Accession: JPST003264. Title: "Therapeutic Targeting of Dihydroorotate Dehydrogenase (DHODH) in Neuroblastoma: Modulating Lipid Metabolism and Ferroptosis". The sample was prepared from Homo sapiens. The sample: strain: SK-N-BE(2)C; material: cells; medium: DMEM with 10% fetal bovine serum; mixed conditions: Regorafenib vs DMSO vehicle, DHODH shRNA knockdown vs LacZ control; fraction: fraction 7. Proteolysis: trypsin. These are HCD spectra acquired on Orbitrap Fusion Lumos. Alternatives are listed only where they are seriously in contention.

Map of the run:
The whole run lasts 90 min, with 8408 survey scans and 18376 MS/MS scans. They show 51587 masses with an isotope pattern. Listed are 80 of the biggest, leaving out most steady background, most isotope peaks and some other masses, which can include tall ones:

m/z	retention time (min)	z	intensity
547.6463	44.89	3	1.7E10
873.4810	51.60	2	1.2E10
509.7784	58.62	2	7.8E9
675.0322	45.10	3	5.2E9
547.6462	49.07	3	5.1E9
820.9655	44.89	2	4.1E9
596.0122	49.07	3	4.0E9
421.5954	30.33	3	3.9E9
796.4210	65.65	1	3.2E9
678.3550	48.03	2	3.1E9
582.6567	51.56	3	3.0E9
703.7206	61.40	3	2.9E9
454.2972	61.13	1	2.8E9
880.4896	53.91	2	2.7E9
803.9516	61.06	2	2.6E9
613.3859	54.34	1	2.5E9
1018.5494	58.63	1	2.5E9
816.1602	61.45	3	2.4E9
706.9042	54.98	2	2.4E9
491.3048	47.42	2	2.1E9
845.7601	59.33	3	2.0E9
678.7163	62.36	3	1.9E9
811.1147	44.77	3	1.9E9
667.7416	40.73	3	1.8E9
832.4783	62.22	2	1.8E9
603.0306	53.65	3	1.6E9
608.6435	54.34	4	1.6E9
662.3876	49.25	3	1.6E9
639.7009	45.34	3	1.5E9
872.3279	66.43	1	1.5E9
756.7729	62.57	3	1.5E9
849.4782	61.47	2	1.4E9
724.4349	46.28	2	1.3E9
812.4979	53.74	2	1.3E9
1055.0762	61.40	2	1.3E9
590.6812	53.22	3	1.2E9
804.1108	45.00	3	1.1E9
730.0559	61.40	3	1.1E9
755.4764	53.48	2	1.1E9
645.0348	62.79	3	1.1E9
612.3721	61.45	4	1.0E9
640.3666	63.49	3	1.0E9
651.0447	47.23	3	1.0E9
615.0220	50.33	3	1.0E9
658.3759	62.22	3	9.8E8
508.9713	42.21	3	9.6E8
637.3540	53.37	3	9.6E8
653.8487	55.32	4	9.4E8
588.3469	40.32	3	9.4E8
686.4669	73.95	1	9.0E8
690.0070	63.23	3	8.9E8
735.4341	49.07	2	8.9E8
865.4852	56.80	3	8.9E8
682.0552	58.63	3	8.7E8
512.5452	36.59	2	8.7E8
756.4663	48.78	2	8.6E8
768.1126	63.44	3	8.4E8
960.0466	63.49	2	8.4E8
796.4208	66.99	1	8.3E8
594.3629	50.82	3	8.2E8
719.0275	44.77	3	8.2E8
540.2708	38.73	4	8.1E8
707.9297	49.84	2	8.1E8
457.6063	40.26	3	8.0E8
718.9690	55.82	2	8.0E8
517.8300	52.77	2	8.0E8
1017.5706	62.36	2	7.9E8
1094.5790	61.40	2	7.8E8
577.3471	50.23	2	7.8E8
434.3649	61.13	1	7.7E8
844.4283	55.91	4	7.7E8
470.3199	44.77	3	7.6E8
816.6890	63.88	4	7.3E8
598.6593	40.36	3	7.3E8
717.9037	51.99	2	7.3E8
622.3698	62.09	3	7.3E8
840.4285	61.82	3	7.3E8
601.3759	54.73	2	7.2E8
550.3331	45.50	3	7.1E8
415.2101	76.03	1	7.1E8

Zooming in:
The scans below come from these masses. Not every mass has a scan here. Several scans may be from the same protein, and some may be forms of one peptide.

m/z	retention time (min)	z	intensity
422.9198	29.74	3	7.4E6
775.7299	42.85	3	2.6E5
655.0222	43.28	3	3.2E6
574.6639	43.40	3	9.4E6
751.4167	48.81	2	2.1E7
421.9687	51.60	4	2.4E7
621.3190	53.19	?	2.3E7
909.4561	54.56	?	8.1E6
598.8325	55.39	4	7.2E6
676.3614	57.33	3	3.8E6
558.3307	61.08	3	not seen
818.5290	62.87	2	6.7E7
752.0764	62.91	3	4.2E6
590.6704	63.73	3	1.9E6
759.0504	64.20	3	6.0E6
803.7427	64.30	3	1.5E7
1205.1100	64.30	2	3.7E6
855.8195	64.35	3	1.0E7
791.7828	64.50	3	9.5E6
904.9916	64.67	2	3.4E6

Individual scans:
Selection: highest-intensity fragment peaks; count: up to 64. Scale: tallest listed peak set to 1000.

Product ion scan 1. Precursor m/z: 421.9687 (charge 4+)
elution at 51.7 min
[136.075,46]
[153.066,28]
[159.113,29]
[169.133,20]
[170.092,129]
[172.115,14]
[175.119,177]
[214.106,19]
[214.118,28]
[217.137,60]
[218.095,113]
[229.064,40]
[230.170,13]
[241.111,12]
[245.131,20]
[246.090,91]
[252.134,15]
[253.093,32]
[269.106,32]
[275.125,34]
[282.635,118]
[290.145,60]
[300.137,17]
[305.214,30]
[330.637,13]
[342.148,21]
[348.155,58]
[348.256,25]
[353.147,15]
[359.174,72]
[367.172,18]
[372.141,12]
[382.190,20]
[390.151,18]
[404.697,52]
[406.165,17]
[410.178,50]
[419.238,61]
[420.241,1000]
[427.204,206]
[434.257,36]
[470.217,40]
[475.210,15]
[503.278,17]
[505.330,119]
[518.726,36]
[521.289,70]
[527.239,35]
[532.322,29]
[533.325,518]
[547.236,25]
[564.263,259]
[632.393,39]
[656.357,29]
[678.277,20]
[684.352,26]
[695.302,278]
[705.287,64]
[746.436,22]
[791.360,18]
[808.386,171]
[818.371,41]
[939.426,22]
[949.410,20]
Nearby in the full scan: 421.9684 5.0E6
Identified fragments: 420.24 [b(1)]; 533.33 [b(2)]; 695.30 [y(5)]; 564.26 [y(4)]; 427.20 [y(3)]; 175.12 [y(1)]; 808.39 [y(6)]; 505.33 [a(2)]; 282.64 [y(4)++]; 218.10 [internal NM-CO]; 246.09 [internal NM]; 359.17 [internal NML]; 217.14 [internal ML-CO]; 290.15 [y(2)]; 348.16 [y(5)++]; 404.70 [y(6)++]; 410.18 [y(3)-NH3]; 470.22 [y(7)++]; 632.39 [b(3)]; 518.73 [y(8)-NH3++]; 527.24 [y(8)++]; 275.13 [internal HH]; 253.09 [internal HD]; 269.11 [internal MH]; 305.21 [tag ion]; 214.12 [internal VN]; 547.24 [y(4)-NH3]; 939.43 [y(7)]; 746.44 [b(4)]; 678.28 [y(5)-NH3]; 382.19 [internal LMH]; 245.13 [internal ML]; 214.11 [y(3)++]; 791.36 [y(6)-NH3]; 390.15 [internal HHD]; 406.17 [internal MHH]; 241.11 [internal MH-CO]
Top hit: [+304.2071]-DIVNMLMHHDR (0.99)

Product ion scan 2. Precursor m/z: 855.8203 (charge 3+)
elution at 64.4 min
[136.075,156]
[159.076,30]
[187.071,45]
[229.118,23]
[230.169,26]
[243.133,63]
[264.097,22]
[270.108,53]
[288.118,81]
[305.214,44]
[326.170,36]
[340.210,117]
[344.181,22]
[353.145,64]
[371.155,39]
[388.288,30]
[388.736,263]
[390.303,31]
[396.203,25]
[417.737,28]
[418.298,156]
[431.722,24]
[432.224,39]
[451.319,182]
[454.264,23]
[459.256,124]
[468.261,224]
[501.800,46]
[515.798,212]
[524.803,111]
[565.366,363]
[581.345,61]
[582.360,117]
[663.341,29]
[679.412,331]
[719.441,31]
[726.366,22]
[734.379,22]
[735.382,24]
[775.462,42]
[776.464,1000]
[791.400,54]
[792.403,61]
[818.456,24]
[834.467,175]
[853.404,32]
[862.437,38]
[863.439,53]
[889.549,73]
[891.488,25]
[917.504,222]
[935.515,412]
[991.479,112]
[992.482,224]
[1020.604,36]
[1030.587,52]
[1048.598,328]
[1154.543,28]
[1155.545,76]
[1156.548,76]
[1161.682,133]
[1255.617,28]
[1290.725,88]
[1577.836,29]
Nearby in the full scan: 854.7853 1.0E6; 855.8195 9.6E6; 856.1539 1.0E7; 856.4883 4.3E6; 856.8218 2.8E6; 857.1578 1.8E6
Identified fragments: 776.46 [y(4)]; 935.52 [b(6)]; 565.37 [b(2)]; 679.41 [y(3)]; 1048.60 [b(7)]; 388.74 [y(4)++]; 917.50 [b(6)-H2O]; 451.32 [y(1)]; 834.47 [b(5)]; 418.30 [b(1)]; 1161.68 [b(8)]; 340.21 [y(3)++]; 582.36 [y(2)]; 1290.73 [b(9)]; 288.12 [internal ETG]; 889.55 [y(5)]; 243.13 [internal LE]; 270.11 [internal PGD]; 1030.59 [b(7)-H2O]; 187.07 [internal GE]; 305.21 [tag ion]; 371.16 [internal PGDT]; 1020.60 [a(7)]; 326.17 [internal LET-H2O]; 719.44 [b(4)]; 390.30 [a(1)]; 159.08 [internal TG]; 1577.84 [b(12)]; 229.12 [internal EV]; 344.18 [internal LET]
Top hit: [+304.2071]-IFPGDTILETGEVIPPMK[+304.2071] (0.99)

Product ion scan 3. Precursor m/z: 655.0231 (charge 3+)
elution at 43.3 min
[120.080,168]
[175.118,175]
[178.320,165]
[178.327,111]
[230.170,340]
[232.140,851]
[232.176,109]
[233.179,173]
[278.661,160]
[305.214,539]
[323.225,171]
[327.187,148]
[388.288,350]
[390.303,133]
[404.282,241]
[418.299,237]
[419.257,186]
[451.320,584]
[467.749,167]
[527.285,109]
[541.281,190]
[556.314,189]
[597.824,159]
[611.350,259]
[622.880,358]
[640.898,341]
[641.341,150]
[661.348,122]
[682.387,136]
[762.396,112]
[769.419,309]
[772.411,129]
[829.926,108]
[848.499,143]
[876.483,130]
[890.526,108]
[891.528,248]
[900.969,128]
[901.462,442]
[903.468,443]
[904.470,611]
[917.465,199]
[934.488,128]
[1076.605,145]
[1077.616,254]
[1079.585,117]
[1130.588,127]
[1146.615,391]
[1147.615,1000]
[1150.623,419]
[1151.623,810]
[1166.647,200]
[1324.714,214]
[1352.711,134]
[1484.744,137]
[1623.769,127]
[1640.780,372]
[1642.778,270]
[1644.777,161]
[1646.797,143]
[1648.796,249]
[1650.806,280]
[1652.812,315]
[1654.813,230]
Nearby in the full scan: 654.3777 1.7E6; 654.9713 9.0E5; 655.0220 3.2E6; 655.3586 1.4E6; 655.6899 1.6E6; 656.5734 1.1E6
Identified fragments: 451.32 [y(1)]; 305.21 [tag ion]; 769.42 [y(4)]; 611.35 [y(2)]; 1324.71 [a(9)]; 917.47 [b(5)-NH3]; 541.28 [b(6)++]; 120.08 [imm. F]; 467.75 [b(5)++]; 597.82 [b(7)++]; 641.34 [b(8)++]; 682.39 [y(3)]; 1352.71 [b(9)]; 772.41 [y(10)++]; 934.49 [b(5)]
Top hit: [+304.2071]-DRTQEFLSAC[+57.0215]K[+304.2071] (0.99)

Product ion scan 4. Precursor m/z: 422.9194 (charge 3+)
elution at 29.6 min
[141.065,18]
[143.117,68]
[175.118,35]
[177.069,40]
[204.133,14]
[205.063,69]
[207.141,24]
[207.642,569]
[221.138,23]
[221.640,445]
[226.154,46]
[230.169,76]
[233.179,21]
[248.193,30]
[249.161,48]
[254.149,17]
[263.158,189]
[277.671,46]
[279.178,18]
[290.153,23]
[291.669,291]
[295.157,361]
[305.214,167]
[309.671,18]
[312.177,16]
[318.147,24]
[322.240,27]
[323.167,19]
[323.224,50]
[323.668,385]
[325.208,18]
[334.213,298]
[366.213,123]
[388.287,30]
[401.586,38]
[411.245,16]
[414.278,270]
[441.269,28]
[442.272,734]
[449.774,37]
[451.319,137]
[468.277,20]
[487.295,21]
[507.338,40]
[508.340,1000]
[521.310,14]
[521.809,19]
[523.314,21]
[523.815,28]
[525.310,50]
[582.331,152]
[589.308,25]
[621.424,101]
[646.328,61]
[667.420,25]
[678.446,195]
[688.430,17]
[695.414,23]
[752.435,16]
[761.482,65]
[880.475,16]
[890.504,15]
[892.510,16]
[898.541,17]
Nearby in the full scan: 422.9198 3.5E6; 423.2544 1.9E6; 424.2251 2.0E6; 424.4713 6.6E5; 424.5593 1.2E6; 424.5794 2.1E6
Identified fragments: 508.34 [y(2)]; 305.21 [tag ion]; 451.32 [y(1)]; 621.42 [y(3)]; 646.33 [b(6)]; 449.77 [y(5)++]; 898.54 [y(5)]
Top hit: [+42.0106]-AALAYNLGK[+304.2071] (0.80)

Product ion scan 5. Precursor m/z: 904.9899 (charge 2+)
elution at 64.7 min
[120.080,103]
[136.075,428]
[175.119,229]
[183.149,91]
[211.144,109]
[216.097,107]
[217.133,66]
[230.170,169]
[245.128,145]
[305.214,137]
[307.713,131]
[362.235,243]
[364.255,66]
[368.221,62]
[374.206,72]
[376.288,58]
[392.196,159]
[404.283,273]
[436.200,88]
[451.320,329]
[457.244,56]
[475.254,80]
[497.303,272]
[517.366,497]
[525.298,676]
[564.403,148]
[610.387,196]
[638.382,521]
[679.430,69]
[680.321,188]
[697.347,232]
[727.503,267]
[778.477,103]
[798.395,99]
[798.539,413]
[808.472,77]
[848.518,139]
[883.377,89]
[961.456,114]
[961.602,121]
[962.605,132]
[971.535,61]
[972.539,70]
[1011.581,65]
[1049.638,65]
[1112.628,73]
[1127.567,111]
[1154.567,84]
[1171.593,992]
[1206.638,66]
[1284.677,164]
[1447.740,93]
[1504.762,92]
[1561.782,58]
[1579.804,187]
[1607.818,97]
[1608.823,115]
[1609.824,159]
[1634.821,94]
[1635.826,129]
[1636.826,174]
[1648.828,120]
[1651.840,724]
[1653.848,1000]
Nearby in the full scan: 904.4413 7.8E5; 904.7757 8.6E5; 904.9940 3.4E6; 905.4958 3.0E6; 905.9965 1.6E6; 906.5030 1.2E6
Identified fragments: 1171.59 [y(9)]; 525.30 [b(2)]; 638.38 [b(3)]; 136.08 [imm. Y]; 497.30 [a(2)]; 362.24 [b(1)]; 697.35 [y(5)]; 175.12 [y(1)]; 610.39 [a(3)]; 680.32 [y(5)-NH3]; 1284.68 [y(10)]; 392.20 [internal PFF]; 245.13 [internal PF]; 848.52 [b(5)]; 305.21 [tag ion]; 961.46 [y(7)]; 211.14 [internal IP]; 120.08 [imm. F]; 798.40 [y(6)]; 1447.74 [y(11)]; 183.15 [internal IP-CO]; 436.20 [y(3)-NH3]; 1154.57 [y(9)-NH3]; 475.25 [internal PIYT]; 1112.63 [b(7)]; 374.21 [internal YIP]; 217.13 [internal PF-CO]; 1011.58 [b(6)]
Top hit: [+304.2071]-GYIPIYTPFFMR (0.99)

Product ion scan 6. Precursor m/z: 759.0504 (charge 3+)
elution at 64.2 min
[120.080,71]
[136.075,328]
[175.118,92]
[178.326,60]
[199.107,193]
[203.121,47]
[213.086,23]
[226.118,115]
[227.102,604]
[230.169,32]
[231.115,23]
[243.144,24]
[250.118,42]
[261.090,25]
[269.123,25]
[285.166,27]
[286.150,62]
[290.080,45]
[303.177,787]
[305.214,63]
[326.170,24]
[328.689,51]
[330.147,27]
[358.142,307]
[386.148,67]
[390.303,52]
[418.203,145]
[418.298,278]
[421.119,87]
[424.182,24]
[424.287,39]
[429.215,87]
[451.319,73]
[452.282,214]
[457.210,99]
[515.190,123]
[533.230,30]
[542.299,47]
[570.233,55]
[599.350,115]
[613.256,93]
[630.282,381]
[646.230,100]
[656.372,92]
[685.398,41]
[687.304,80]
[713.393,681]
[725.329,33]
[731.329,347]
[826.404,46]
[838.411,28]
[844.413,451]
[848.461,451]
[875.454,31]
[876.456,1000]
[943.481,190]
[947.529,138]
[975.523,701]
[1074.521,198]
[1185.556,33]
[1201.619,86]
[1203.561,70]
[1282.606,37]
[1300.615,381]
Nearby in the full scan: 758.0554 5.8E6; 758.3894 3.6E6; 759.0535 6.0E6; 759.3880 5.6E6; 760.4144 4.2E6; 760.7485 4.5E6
Identified fragments: 876.46 [b(5)]; 303.18 [y(2)]; 975.52 [b(6)]; 713.39 [b(4)]; 227.10 [internal PE]; 844.41 [y(7)]; 848.46 [a(5)]; 630.28 [y(5)]; 1300.62 [y(11)]; 731.33 [y(6)]; 136.08 [imm. Y]; 358.14 [internal PEM]; 452.28 [b(1)]; 1074.52 [y(9)]; 199.11 [internal TP]; 943.48 [y(8)]; 418.20 [y(3)]; 947.53 [a(6)]; 599.35 [b(2)]; 457.21 [internal VPEM]; 613.26 [y(5)-NH3]; 175.12 [y(1)]; 656.37 [b(3)]; 1201.62 [b(8)]; 120.08 [imm. F]; 1203.56 [y(10)]; 305.21 [tag ion]; 286.15 [y(2)-NH3]; 203.12 [internal MV-CO]; 826.40 [y(7)-H2O]; 685.40 [a(4)]; 424.29 [a(1)]; 1282.61 [y(11)-H2O]; 1185.56 [y(10)-H2O]; 533.23 [y(4)]; 285.17 [y(2)-H2O]; 261.09 [internal EM]; 326.17 [internal VPE]; 231.12 [internal MV]; 213.09 [internal PD]
Top hit: [+304.2071]-FFGGYVPEMVLTPDDQR (0.99)

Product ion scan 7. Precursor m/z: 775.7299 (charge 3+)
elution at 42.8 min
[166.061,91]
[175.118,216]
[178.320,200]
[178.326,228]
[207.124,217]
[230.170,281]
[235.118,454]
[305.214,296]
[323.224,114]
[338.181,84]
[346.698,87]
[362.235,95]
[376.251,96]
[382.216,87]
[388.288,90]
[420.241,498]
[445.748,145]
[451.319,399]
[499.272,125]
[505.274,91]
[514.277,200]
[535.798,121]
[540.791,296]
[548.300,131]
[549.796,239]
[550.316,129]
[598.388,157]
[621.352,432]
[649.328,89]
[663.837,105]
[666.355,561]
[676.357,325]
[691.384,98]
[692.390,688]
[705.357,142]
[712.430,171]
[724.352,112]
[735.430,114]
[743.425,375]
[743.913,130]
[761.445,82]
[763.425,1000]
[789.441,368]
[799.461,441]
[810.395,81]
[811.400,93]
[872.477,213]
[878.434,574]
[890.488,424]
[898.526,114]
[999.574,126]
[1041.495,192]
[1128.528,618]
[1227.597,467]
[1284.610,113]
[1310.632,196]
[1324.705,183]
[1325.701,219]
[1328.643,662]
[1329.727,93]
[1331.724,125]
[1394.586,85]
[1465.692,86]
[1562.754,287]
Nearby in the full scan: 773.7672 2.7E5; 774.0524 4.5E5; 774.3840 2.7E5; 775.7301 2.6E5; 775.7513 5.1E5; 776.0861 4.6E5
Identified fragments: 763.43 [b(6)]; 692.39 [b(5)]; 1328.64 [y(11)]; 1128.53 [y(9)]; 878.43 [y(7)]; 666.36 [y(5)]; 1227.60 [y(10)]; 235.12 [internal PH]; 621.35 [b(4)]; 305.21 [tag ion]; 540.79 [b(9)-H2O++]; 1562.75 [y(13)]; 549.80 [b(9)++]; 207.12 [internal PH-CO]; 175.12 [y(1)]; 1310.63 [y(11)-H2O]; 1041.50 [y(8)]; 550.32 [b(3)]; 499.27 [b(8)++]; 735.43 [a(6)]; 724.35 [y(12)-H2O++]; 376.25 [b(1)]; 649.33 [y(5)-NH3]; 1465.69 [y(12)]; 338.18 [y(2)]
Top hit: [+304.2071]-ASSAAAPHTVSYPDNLTYR (0.99)

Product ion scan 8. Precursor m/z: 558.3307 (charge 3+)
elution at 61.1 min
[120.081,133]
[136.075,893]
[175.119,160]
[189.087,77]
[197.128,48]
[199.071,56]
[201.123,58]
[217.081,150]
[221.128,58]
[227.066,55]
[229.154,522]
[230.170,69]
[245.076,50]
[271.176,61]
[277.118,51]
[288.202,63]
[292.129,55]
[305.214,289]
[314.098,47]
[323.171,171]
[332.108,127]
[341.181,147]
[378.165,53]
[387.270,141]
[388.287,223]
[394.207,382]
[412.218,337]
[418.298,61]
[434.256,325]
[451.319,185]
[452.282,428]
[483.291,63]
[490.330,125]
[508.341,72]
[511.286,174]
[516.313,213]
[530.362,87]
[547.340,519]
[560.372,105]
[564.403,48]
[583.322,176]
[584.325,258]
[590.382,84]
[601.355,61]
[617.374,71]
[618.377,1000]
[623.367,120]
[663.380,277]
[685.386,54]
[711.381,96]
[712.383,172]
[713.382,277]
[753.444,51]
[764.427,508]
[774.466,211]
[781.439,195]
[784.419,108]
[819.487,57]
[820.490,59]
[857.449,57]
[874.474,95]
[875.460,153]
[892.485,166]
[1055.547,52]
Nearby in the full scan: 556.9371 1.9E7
Identified fragments: 136.08 [imm. Y]; 305.21 [tag ion]; 774.47 [b(5)]; 451.32 [y(1)]; 490.33 [y(2)-H2O]; 623.37 [y(3)]; 560.37 [b(3)]; 508.34 [y(2)]
Top hit: [+304.2071]-AALVDYLDGK[+304.2071] (0.90)

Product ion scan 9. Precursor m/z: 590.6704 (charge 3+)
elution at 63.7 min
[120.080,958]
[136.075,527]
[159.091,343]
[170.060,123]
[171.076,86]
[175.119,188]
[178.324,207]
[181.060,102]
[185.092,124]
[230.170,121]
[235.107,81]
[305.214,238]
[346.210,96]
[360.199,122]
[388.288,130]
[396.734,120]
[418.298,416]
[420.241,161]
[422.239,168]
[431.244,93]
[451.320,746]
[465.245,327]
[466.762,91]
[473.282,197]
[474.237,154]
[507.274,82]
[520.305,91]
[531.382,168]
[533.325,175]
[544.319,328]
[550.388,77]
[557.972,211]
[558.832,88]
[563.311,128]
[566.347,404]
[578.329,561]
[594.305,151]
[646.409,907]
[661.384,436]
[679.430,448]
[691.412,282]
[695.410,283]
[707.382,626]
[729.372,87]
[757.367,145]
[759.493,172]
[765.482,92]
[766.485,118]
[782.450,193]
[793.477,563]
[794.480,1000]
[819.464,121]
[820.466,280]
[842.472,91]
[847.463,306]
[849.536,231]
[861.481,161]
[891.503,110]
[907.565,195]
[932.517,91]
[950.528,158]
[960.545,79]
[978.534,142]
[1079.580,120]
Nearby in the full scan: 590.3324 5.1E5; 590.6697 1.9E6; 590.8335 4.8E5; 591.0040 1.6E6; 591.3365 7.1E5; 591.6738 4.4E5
Identified fragments: 707.38 [y(6)]; 578.33 [b(2)]; 136.08 [imm. Y]; 544.32 [y(5)]; 465.25 [b(1)]; 691.41 [b(3)]; 820.47 [y(7)]; 305.21 [tag ion]; 473.28 [y(4)]; 175.12 [y(1)]; 861.48 [b(5)-H2O]; 950.53 [b(6)]; 978.53 [y(9)]; 360.20 [y(3)]; 1079.58 [y(10)]; 891.50 [y(8)]; 932.52 [b(6)-H2O]
Top hit: [+304.2071]-C[+57.0215]LLTSAIYALQGR (0.90)

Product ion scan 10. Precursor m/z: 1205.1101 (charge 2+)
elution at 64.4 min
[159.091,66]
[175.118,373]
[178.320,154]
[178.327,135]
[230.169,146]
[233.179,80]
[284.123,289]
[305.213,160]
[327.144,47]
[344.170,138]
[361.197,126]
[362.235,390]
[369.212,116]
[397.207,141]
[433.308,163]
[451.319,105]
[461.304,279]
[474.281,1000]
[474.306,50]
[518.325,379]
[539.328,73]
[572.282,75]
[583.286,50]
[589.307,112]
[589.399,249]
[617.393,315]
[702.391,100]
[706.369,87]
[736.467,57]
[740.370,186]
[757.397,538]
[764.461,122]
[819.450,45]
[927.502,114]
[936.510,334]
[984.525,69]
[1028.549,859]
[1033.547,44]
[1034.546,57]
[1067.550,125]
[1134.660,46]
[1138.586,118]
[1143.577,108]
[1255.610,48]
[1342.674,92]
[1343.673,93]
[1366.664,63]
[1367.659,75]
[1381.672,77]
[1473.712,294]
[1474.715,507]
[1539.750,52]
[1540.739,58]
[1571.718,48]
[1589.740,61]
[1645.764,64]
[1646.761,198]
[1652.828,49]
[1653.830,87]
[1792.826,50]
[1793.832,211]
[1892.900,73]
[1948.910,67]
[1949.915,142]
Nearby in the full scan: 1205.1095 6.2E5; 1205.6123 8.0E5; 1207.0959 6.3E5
Identified fragments: 474.28 [y(3)]; 1028.55 [y(9)]; 757.40 [y(6)]; 1474.72 [y(13) 13C]; 362.24 [b(1)]; 518.33 [b(3)]; 175.12 [y(1)]; 936.51 [b(7)]; 617.39 [b(4)]; 1473.71 [y(13)]; 284.12 [internal PAD]; 461.30 [b(2)]; 589.40 [a(4)]; 740.37 [y(6)-NH3]; 433.31 [a(2)]; 305.21 [tag ion]; 1949.92 [y(18) 13C]; 397.21 [internal IPAD]; 344.17 [y(2)-NH3]; 361.20 [y(2)]; 1067.55 [b(8)]; 764.46 [b(5)]; 1138.59 [b(9)]; 369.21 [internal TGIP]; 927.50 [y(8)]; 589.31 [y(4)]; 1143.58 [y(10)]; 1343.67 [y(12) 13C]; 1342.67 [y(12)]; 1653.83 [b(14) 13C]; 1381.67 [b(11)]; 572.28 [y(4)-NH3]; 1948.91 [y(18)]; 159.09 [imm. W]; 1645.76 [y(15)]; 736.47 [a(5)]; 1539.75 [b(13)]; 583.29 [internal PADIW]; 1792.83 [y(16)]; 1652.83 [b(14)]; 1571.72 [y(14)-NH3]
Top hit: [+304.2071]-GVGVFGDMAQDTGIPADIWR (0.99)

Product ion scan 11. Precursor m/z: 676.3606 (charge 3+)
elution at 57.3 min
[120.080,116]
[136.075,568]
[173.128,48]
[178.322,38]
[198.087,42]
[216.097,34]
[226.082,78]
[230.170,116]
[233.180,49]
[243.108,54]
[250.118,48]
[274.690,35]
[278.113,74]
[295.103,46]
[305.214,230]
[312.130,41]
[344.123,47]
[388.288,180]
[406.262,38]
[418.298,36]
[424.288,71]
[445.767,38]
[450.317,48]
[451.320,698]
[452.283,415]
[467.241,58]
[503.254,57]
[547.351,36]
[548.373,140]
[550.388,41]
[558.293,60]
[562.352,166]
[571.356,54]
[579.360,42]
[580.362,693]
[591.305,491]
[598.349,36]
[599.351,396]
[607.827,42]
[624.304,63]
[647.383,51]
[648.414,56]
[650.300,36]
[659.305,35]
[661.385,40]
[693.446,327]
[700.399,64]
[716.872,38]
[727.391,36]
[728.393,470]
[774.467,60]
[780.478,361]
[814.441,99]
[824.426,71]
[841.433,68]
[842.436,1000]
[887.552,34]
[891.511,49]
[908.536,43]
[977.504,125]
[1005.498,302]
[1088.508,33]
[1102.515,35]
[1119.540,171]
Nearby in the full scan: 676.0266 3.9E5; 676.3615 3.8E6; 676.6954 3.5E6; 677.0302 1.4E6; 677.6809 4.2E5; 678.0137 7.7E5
Identified fragments: 842.44 [b(4)]; 451.32 [y(1)]; 580.36 [y(2)]; 136.08 [imm. Y]; 728.39 [b(3)]; 452.28 [b(1)]; 599.35 [b(2)]; 780.48 [y(4)]; 693.45 [y(3)]; 1005.50 [b(5)]; 305.21 [tag ion]; 1119.54 [b(6)]; 562.35 [y(2)-H2O]; 977.50 [a(5)]; 120.08 [imm. F]; 814.44 [a(4)]; 278.11 [internal NY]; 424.29 [a(1)]; 824.43 [b(4)-H2O]; 700.40 [a(3)]; 571.36 [a(2)]; 243.11 [internal NQ]; 891.51 [y(5)-NH3]; 250.12 [internal NY-CO]; 908.54 [y(5)]; 198.09 [internal QS-H2O]; 445.77 [y(5)-H2O++]; 1102.52 [b(6)-NH3]; 216.10 [internal QS]
Top hit: [+304.2071]-FFENYNQSLEK[+304.2071] (0.99)

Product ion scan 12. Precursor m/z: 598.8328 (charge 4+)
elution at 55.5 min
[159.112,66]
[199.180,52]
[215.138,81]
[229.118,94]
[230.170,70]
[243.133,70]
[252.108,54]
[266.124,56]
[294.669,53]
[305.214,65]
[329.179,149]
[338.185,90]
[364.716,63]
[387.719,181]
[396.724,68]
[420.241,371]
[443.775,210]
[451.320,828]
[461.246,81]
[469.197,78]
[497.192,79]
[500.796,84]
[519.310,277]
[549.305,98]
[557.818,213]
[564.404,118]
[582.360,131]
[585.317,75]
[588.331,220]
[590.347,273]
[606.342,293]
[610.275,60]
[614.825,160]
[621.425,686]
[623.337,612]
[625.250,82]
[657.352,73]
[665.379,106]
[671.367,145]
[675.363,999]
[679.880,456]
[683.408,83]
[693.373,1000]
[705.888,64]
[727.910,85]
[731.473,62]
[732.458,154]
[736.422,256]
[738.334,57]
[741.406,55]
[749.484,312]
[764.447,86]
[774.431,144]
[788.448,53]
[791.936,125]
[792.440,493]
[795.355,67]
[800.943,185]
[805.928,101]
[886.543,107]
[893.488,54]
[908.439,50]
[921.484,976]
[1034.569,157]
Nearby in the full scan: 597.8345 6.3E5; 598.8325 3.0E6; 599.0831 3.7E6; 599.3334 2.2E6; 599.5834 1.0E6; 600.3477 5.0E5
Identified fragments: 693.37 [b(4)]; 675.36 [b(4)-H2O]; 921.48 [b(6)]; 451.32 [y(1)]; 621.43 [y(3)]; 623.34 [y(8)++]; 792.44 [b(5)]; 679.88 [y(9)++]; 420.24 [b(1)]; 749.48 [y(4)]; 606.34 [b(3)]; 519.31 [b(2)]; 736.42 [y(10)++]; 588.33 [b(3)-H2O]; 557.82 [y(7)++]; 443.78 [y(5)++]; 800.94 [y(11)++]; 614.83 [y(8)-NH3++]; 1034.57 [b(7)]; 732.46 [y(4)-NH3]; 671.37 [y(9)-NH3++]; 774.43 [b(5)-H2O]; 791.94 [y(11)-H2O++]; 564.40 [y(2)]; 886.54 [y(5)]; 665.38 [a(4)]; 549.31 [y(7)-NH3++]; 229.12 [internal VE]; 764.45 [a(5)]; 727.91 [y(10)-NH3++]; 500.80 [y(6)++]; 215.14 [internal EL-CO]; 497.19 [internal MNNH]; 243.13 [internal EL]; 305.21 [tag ion]; 731.47 [y(4)-H2O]; 266.12 [internal HQ]; 893.49 [a(6)]; 252.11 [internal NH]
Top hit: [+304.2071]-DVSSVELLMNNHQGIK[+304.2071] (0.99)

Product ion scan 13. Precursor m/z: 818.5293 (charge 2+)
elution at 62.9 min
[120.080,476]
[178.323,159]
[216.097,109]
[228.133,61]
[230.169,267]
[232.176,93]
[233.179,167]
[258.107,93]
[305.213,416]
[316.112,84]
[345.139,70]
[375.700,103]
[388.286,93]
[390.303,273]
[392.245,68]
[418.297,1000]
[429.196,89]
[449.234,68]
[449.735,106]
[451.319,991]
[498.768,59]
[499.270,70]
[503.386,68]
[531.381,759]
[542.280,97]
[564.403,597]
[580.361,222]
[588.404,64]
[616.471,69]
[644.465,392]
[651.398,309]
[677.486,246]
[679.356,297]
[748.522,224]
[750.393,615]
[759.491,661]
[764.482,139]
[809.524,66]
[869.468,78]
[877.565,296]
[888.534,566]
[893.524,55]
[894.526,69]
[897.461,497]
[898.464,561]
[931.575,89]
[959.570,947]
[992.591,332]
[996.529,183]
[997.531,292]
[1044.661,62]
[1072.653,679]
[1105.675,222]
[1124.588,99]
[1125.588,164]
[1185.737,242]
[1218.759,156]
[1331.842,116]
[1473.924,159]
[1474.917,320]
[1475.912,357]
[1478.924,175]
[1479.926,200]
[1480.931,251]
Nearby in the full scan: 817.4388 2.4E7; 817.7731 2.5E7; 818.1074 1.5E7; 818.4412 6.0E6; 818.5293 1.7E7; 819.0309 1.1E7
Identified fragments: 418.30 [b(1)]; 451.32 [y(1)]; 959.57 [b(6)]; 531.38 [b(2)]; 1072.65 [b(7)]; 759.49 [b(4)]; 564.40 [y(2)]; 888.53 [b(5)]; 305.21 [tag ion]; 644.47 [b(3)]; 992.59 [y(6)]; 877.57 [y(5)]; 390.30 [a(1)]; 677.49 [y(3)]; 1185.74 [b(8)]; 748.52 [y(4)]; 1105.68 [y(7)]; 1218.76 [y(8)]; 429.20 [internal IDEA]; 931.58 [a(6)]; 316.11 [internal DEA]; 616.47 [a(3)]; 503.39 [a(2)]; 809.52 [parent-H2O++]; 1044.66 [a(7)]
Top hit: [+304.2071]-LLIDEAILK[+304.2071] (0.99)
Probable second peptide in the scan: [+304.2071]-STGEAFVQFASQEIAEK[+304.2071]/3 at m/z 817.44, with 580.36 [y(2)]; 651.40 [y(3)]; 679.36 [b(4)]; 750.39 [b(5)]; 764.48 [y(4)]; 893.52 [y(5)]; 897.46 [b(6)]; 996.53 [b(7)]; 1124.59 [b(8)]

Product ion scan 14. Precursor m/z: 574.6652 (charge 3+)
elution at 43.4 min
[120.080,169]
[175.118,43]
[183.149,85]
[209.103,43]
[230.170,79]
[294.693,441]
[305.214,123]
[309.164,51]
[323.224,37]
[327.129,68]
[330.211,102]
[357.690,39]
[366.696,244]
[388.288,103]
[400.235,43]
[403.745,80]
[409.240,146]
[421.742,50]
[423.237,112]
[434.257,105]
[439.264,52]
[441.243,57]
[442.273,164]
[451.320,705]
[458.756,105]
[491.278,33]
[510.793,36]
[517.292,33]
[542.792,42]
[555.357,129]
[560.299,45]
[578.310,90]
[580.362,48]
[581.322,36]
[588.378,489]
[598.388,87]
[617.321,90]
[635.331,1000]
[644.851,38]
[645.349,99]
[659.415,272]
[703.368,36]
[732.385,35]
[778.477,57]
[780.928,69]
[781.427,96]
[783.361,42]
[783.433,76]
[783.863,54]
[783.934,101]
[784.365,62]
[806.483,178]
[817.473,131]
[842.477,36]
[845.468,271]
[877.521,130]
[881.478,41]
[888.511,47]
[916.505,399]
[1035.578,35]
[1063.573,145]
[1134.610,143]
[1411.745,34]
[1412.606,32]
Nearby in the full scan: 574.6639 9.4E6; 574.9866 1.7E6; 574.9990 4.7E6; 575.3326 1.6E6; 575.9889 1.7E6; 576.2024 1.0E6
Identified fragments: 635.33 [b(4)]; 451.32 [y(1)]; 588.38 [y(2)]; 294.69 [y(2)++]; 916.51 [b(7)]; 659.42 [y(3)]; 845.47 [b(6)]; 806.48 [y(4)]; 120.08 [imm. F]; 1063.57 [b(8)]; 1134.61 [b(9)]; 817.47 [a(6)]; 877.52 [y(5)]; 305.21 [tag ion]; 434.26 [b(1)]; 330.21 [y(3)++]; 578.31 [b(3)]; 617.32 [b(4)-H2O]; 403.75 [y(4)++]; 439.26 [y(5)++]; 888.51 [a(7)]; 560.30 [b(3)-H2O]; 209.10 [internal AH]; 1035.58 [a(8)]; 732.39 [b(5)]; 491.28 [b(2)]
Top hit: [+304.2071]-EGSGPIAFAHK[+304.2071] (0.99)

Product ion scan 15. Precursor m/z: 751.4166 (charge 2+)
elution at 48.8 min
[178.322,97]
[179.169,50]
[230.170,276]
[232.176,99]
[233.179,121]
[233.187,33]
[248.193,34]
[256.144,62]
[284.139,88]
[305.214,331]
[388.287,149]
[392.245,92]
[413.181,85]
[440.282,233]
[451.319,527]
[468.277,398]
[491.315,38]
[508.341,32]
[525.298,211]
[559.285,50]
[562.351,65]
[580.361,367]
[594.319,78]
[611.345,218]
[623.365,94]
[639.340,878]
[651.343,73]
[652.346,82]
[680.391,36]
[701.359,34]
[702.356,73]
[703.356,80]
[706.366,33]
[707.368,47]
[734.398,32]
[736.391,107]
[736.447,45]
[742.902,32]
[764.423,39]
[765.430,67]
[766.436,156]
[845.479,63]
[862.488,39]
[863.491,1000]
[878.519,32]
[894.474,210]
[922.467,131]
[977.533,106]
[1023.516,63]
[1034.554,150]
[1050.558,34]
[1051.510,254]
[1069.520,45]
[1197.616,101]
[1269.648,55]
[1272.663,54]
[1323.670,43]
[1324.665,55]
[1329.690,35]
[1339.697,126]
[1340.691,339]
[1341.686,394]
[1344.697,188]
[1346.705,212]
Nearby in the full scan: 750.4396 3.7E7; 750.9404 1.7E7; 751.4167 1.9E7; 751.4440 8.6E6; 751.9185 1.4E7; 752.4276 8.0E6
Identified fragments: 863.49 [y(4)]; 639.34 [b(3)]; 451.32 [y(1)]; 468.28 [b(1)]; 580.36 [y(2)]; 305.21 [tag ion]; 1051.51 [b(6)]; 440.28 [a(1)]; 611.35 [a(3)]; 525.30 [b(2)]; 894.47 [a(5)]; 766.44 [y(3)]; 1034.55 [y(6)]; 922.47 [b(5)]; 736.39 [b(4)]; 977.53 [y(5)]; 284.14 [internal PW]; 413.18 [internal PWE]; 562.35 [y(2)-H2O]; 845.48 [y(4)-H2O]; 1023.52 [a(6)]; 256.14 [internal PW-CO]; 742.90 [parent-NH3++]
Top hit: [+304.2071]-YGNPWEK[+304.2071] (0.99)

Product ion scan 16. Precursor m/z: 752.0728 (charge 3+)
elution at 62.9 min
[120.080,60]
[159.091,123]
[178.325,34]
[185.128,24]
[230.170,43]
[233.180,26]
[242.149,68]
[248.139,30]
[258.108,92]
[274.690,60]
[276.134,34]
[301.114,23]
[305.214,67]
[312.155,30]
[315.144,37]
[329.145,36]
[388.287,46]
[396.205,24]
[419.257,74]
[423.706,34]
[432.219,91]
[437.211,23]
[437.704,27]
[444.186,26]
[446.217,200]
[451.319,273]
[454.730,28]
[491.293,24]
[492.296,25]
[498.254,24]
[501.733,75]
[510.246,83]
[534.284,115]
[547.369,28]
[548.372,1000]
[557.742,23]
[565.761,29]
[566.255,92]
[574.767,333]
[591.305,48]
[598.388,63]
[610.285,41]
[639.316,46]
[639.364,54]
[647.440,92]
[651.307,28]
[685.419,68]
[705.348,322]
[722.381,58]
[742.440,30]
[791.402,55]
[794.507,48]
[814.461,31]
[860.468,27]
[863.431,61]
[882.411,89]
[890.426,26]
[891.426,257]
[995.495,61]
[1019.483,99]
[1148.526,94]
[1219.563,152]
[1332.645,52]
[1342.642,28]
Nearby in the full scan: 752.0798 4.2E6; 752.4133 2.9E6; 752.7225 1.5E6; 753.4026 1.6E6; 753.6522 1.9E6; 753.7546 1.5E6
Identified fragments: 548.37 [y(2)]; 705.35 [b(4)]; 451.32 [y(1)]; 891.43 [b(5)]; 1219.56 [b(8)]; 159.09 [imm. W]; 534.28 [b(2)]; 1019.48 [b(6)]; 1148.53 [b(7)]; 647.44 [y(3)]; 258.11 [internal QE]; 419.26 [b(1)]; 242.15 [internal LQ]; 305.21 [tag ion]; 863.43 [a(5)]; 274.69 [y(2)++]; 120.08 [imm. F]; 1332.65 [b(9)]; 591.31 [b(3)]; 794.51 [y(4)]; 315.14 [internal WQ]; 329.15 [internal QEA]; 276.13 [internal QF]; 248.14 [internal QF-CO]; 444.19 [internal WQE]; 185.13 [internal AL]
Top hit: [+304.2071]-NN[+0.9840]GNWQEALQFVPK[+304.2071] (0.98)

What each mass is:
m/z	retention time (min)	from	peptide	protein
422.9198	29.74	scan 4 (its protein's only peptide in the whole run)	[+42.0106]-AALAYNLGK[+304.2071] (uncertain)	CASD1, if the peptide is right (rests on one peptide)
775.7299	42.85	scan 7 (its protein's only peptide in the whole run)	[+304.2071]-ASSAAAPHTVSYPDNLTYR	DGAT1 (rests on one peptide)
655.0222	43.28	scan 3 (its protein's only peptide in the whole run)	[+304.2071]-DRTQEFLSAC[+57.0215]K[+304.2071]	STX5 (rests on one peptide)
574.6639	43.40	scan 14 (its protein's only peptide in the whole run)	[+304.2071]-EGSGPIAFAHK[+304.2071]	DUSP12 (rests on one peptide)
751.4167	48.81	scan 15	[+304.2071]-YGNPWEK[+304.2071]	PYGB (or a close relative)
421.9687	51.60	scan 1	[+304.2071]-DIVNMLMHHDR	PYGB (or a close relative)
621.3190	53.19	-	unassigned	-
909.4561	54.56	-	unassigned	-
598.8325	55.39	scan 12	[+304.2071]-DVSSVELLMNNHQGIK[+304.2071]	SPTBN1
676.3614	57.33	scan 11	[+304.2071]-FFENYNQSLEK[+304.2071]	SKIC3
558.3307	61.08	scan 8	[+304.2071]-AALVDYLDGK[+304.2071]	SKIC3
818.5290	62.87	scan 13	[+304.2071]-LLIDEAILK[+304.2071]	SARS1
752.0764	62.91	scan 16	[+304.2071]-NN[+0.9840]GNWQEALQFVPK[+304.2071]	TRMT10C
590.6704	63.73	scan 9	[+304.2071]-C[+57.0215]LLTSAIYALQGR	SKIC3
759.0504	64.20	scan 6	[+304.2071]-FFGGYVPEMVLTPDDQR	MARS1
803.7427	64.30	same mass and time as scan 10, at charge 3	[+304.2071]-GVGVFGDMAQDTGIPADIWR	MARS1
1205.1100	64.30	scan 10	[+304.2071]-GVGVFGDMAQDTGIPADIWR	MARS1
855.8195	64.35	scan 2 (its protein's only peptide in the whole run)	[+304.2071]-IFPGDTILETGEVIPPMK[+304.2071]	NDUFB6 (rests on one peptide)
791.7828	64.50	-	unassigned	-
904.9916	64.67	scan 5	[+304.2071]-GYIPIYTPFFMR	SARS1

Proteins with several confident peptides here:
- Scans 1 and 15: 2 peptides of Glycogen phosphorylase, brain form (PYGB, P11216). These scans cover residues 186-192 and 761-771 of its 843 residues. Each could also come from a close relative.
- Scans 5 and 13: 2 peptides of Serine--tRNA ligase, cytoplasmic (SARS1, P49591). These scans cover residues 108-116 and 219-230 of its 514 residues.
- Scans 6 and 10: 2 peptides of Methionine--tRNA ligase, cytoplasmic (MARS1, P56192). These scans cover residues 599-618 and 664-680 of its 900 residues.
- Scans 8, 9 and 11: 3 peptides of Superkiller complex protein 3 (SKIC3, Q6PGP7). These scans cover residues 682-691, 1162-1174 and 1316-1326 of its 1564 residues.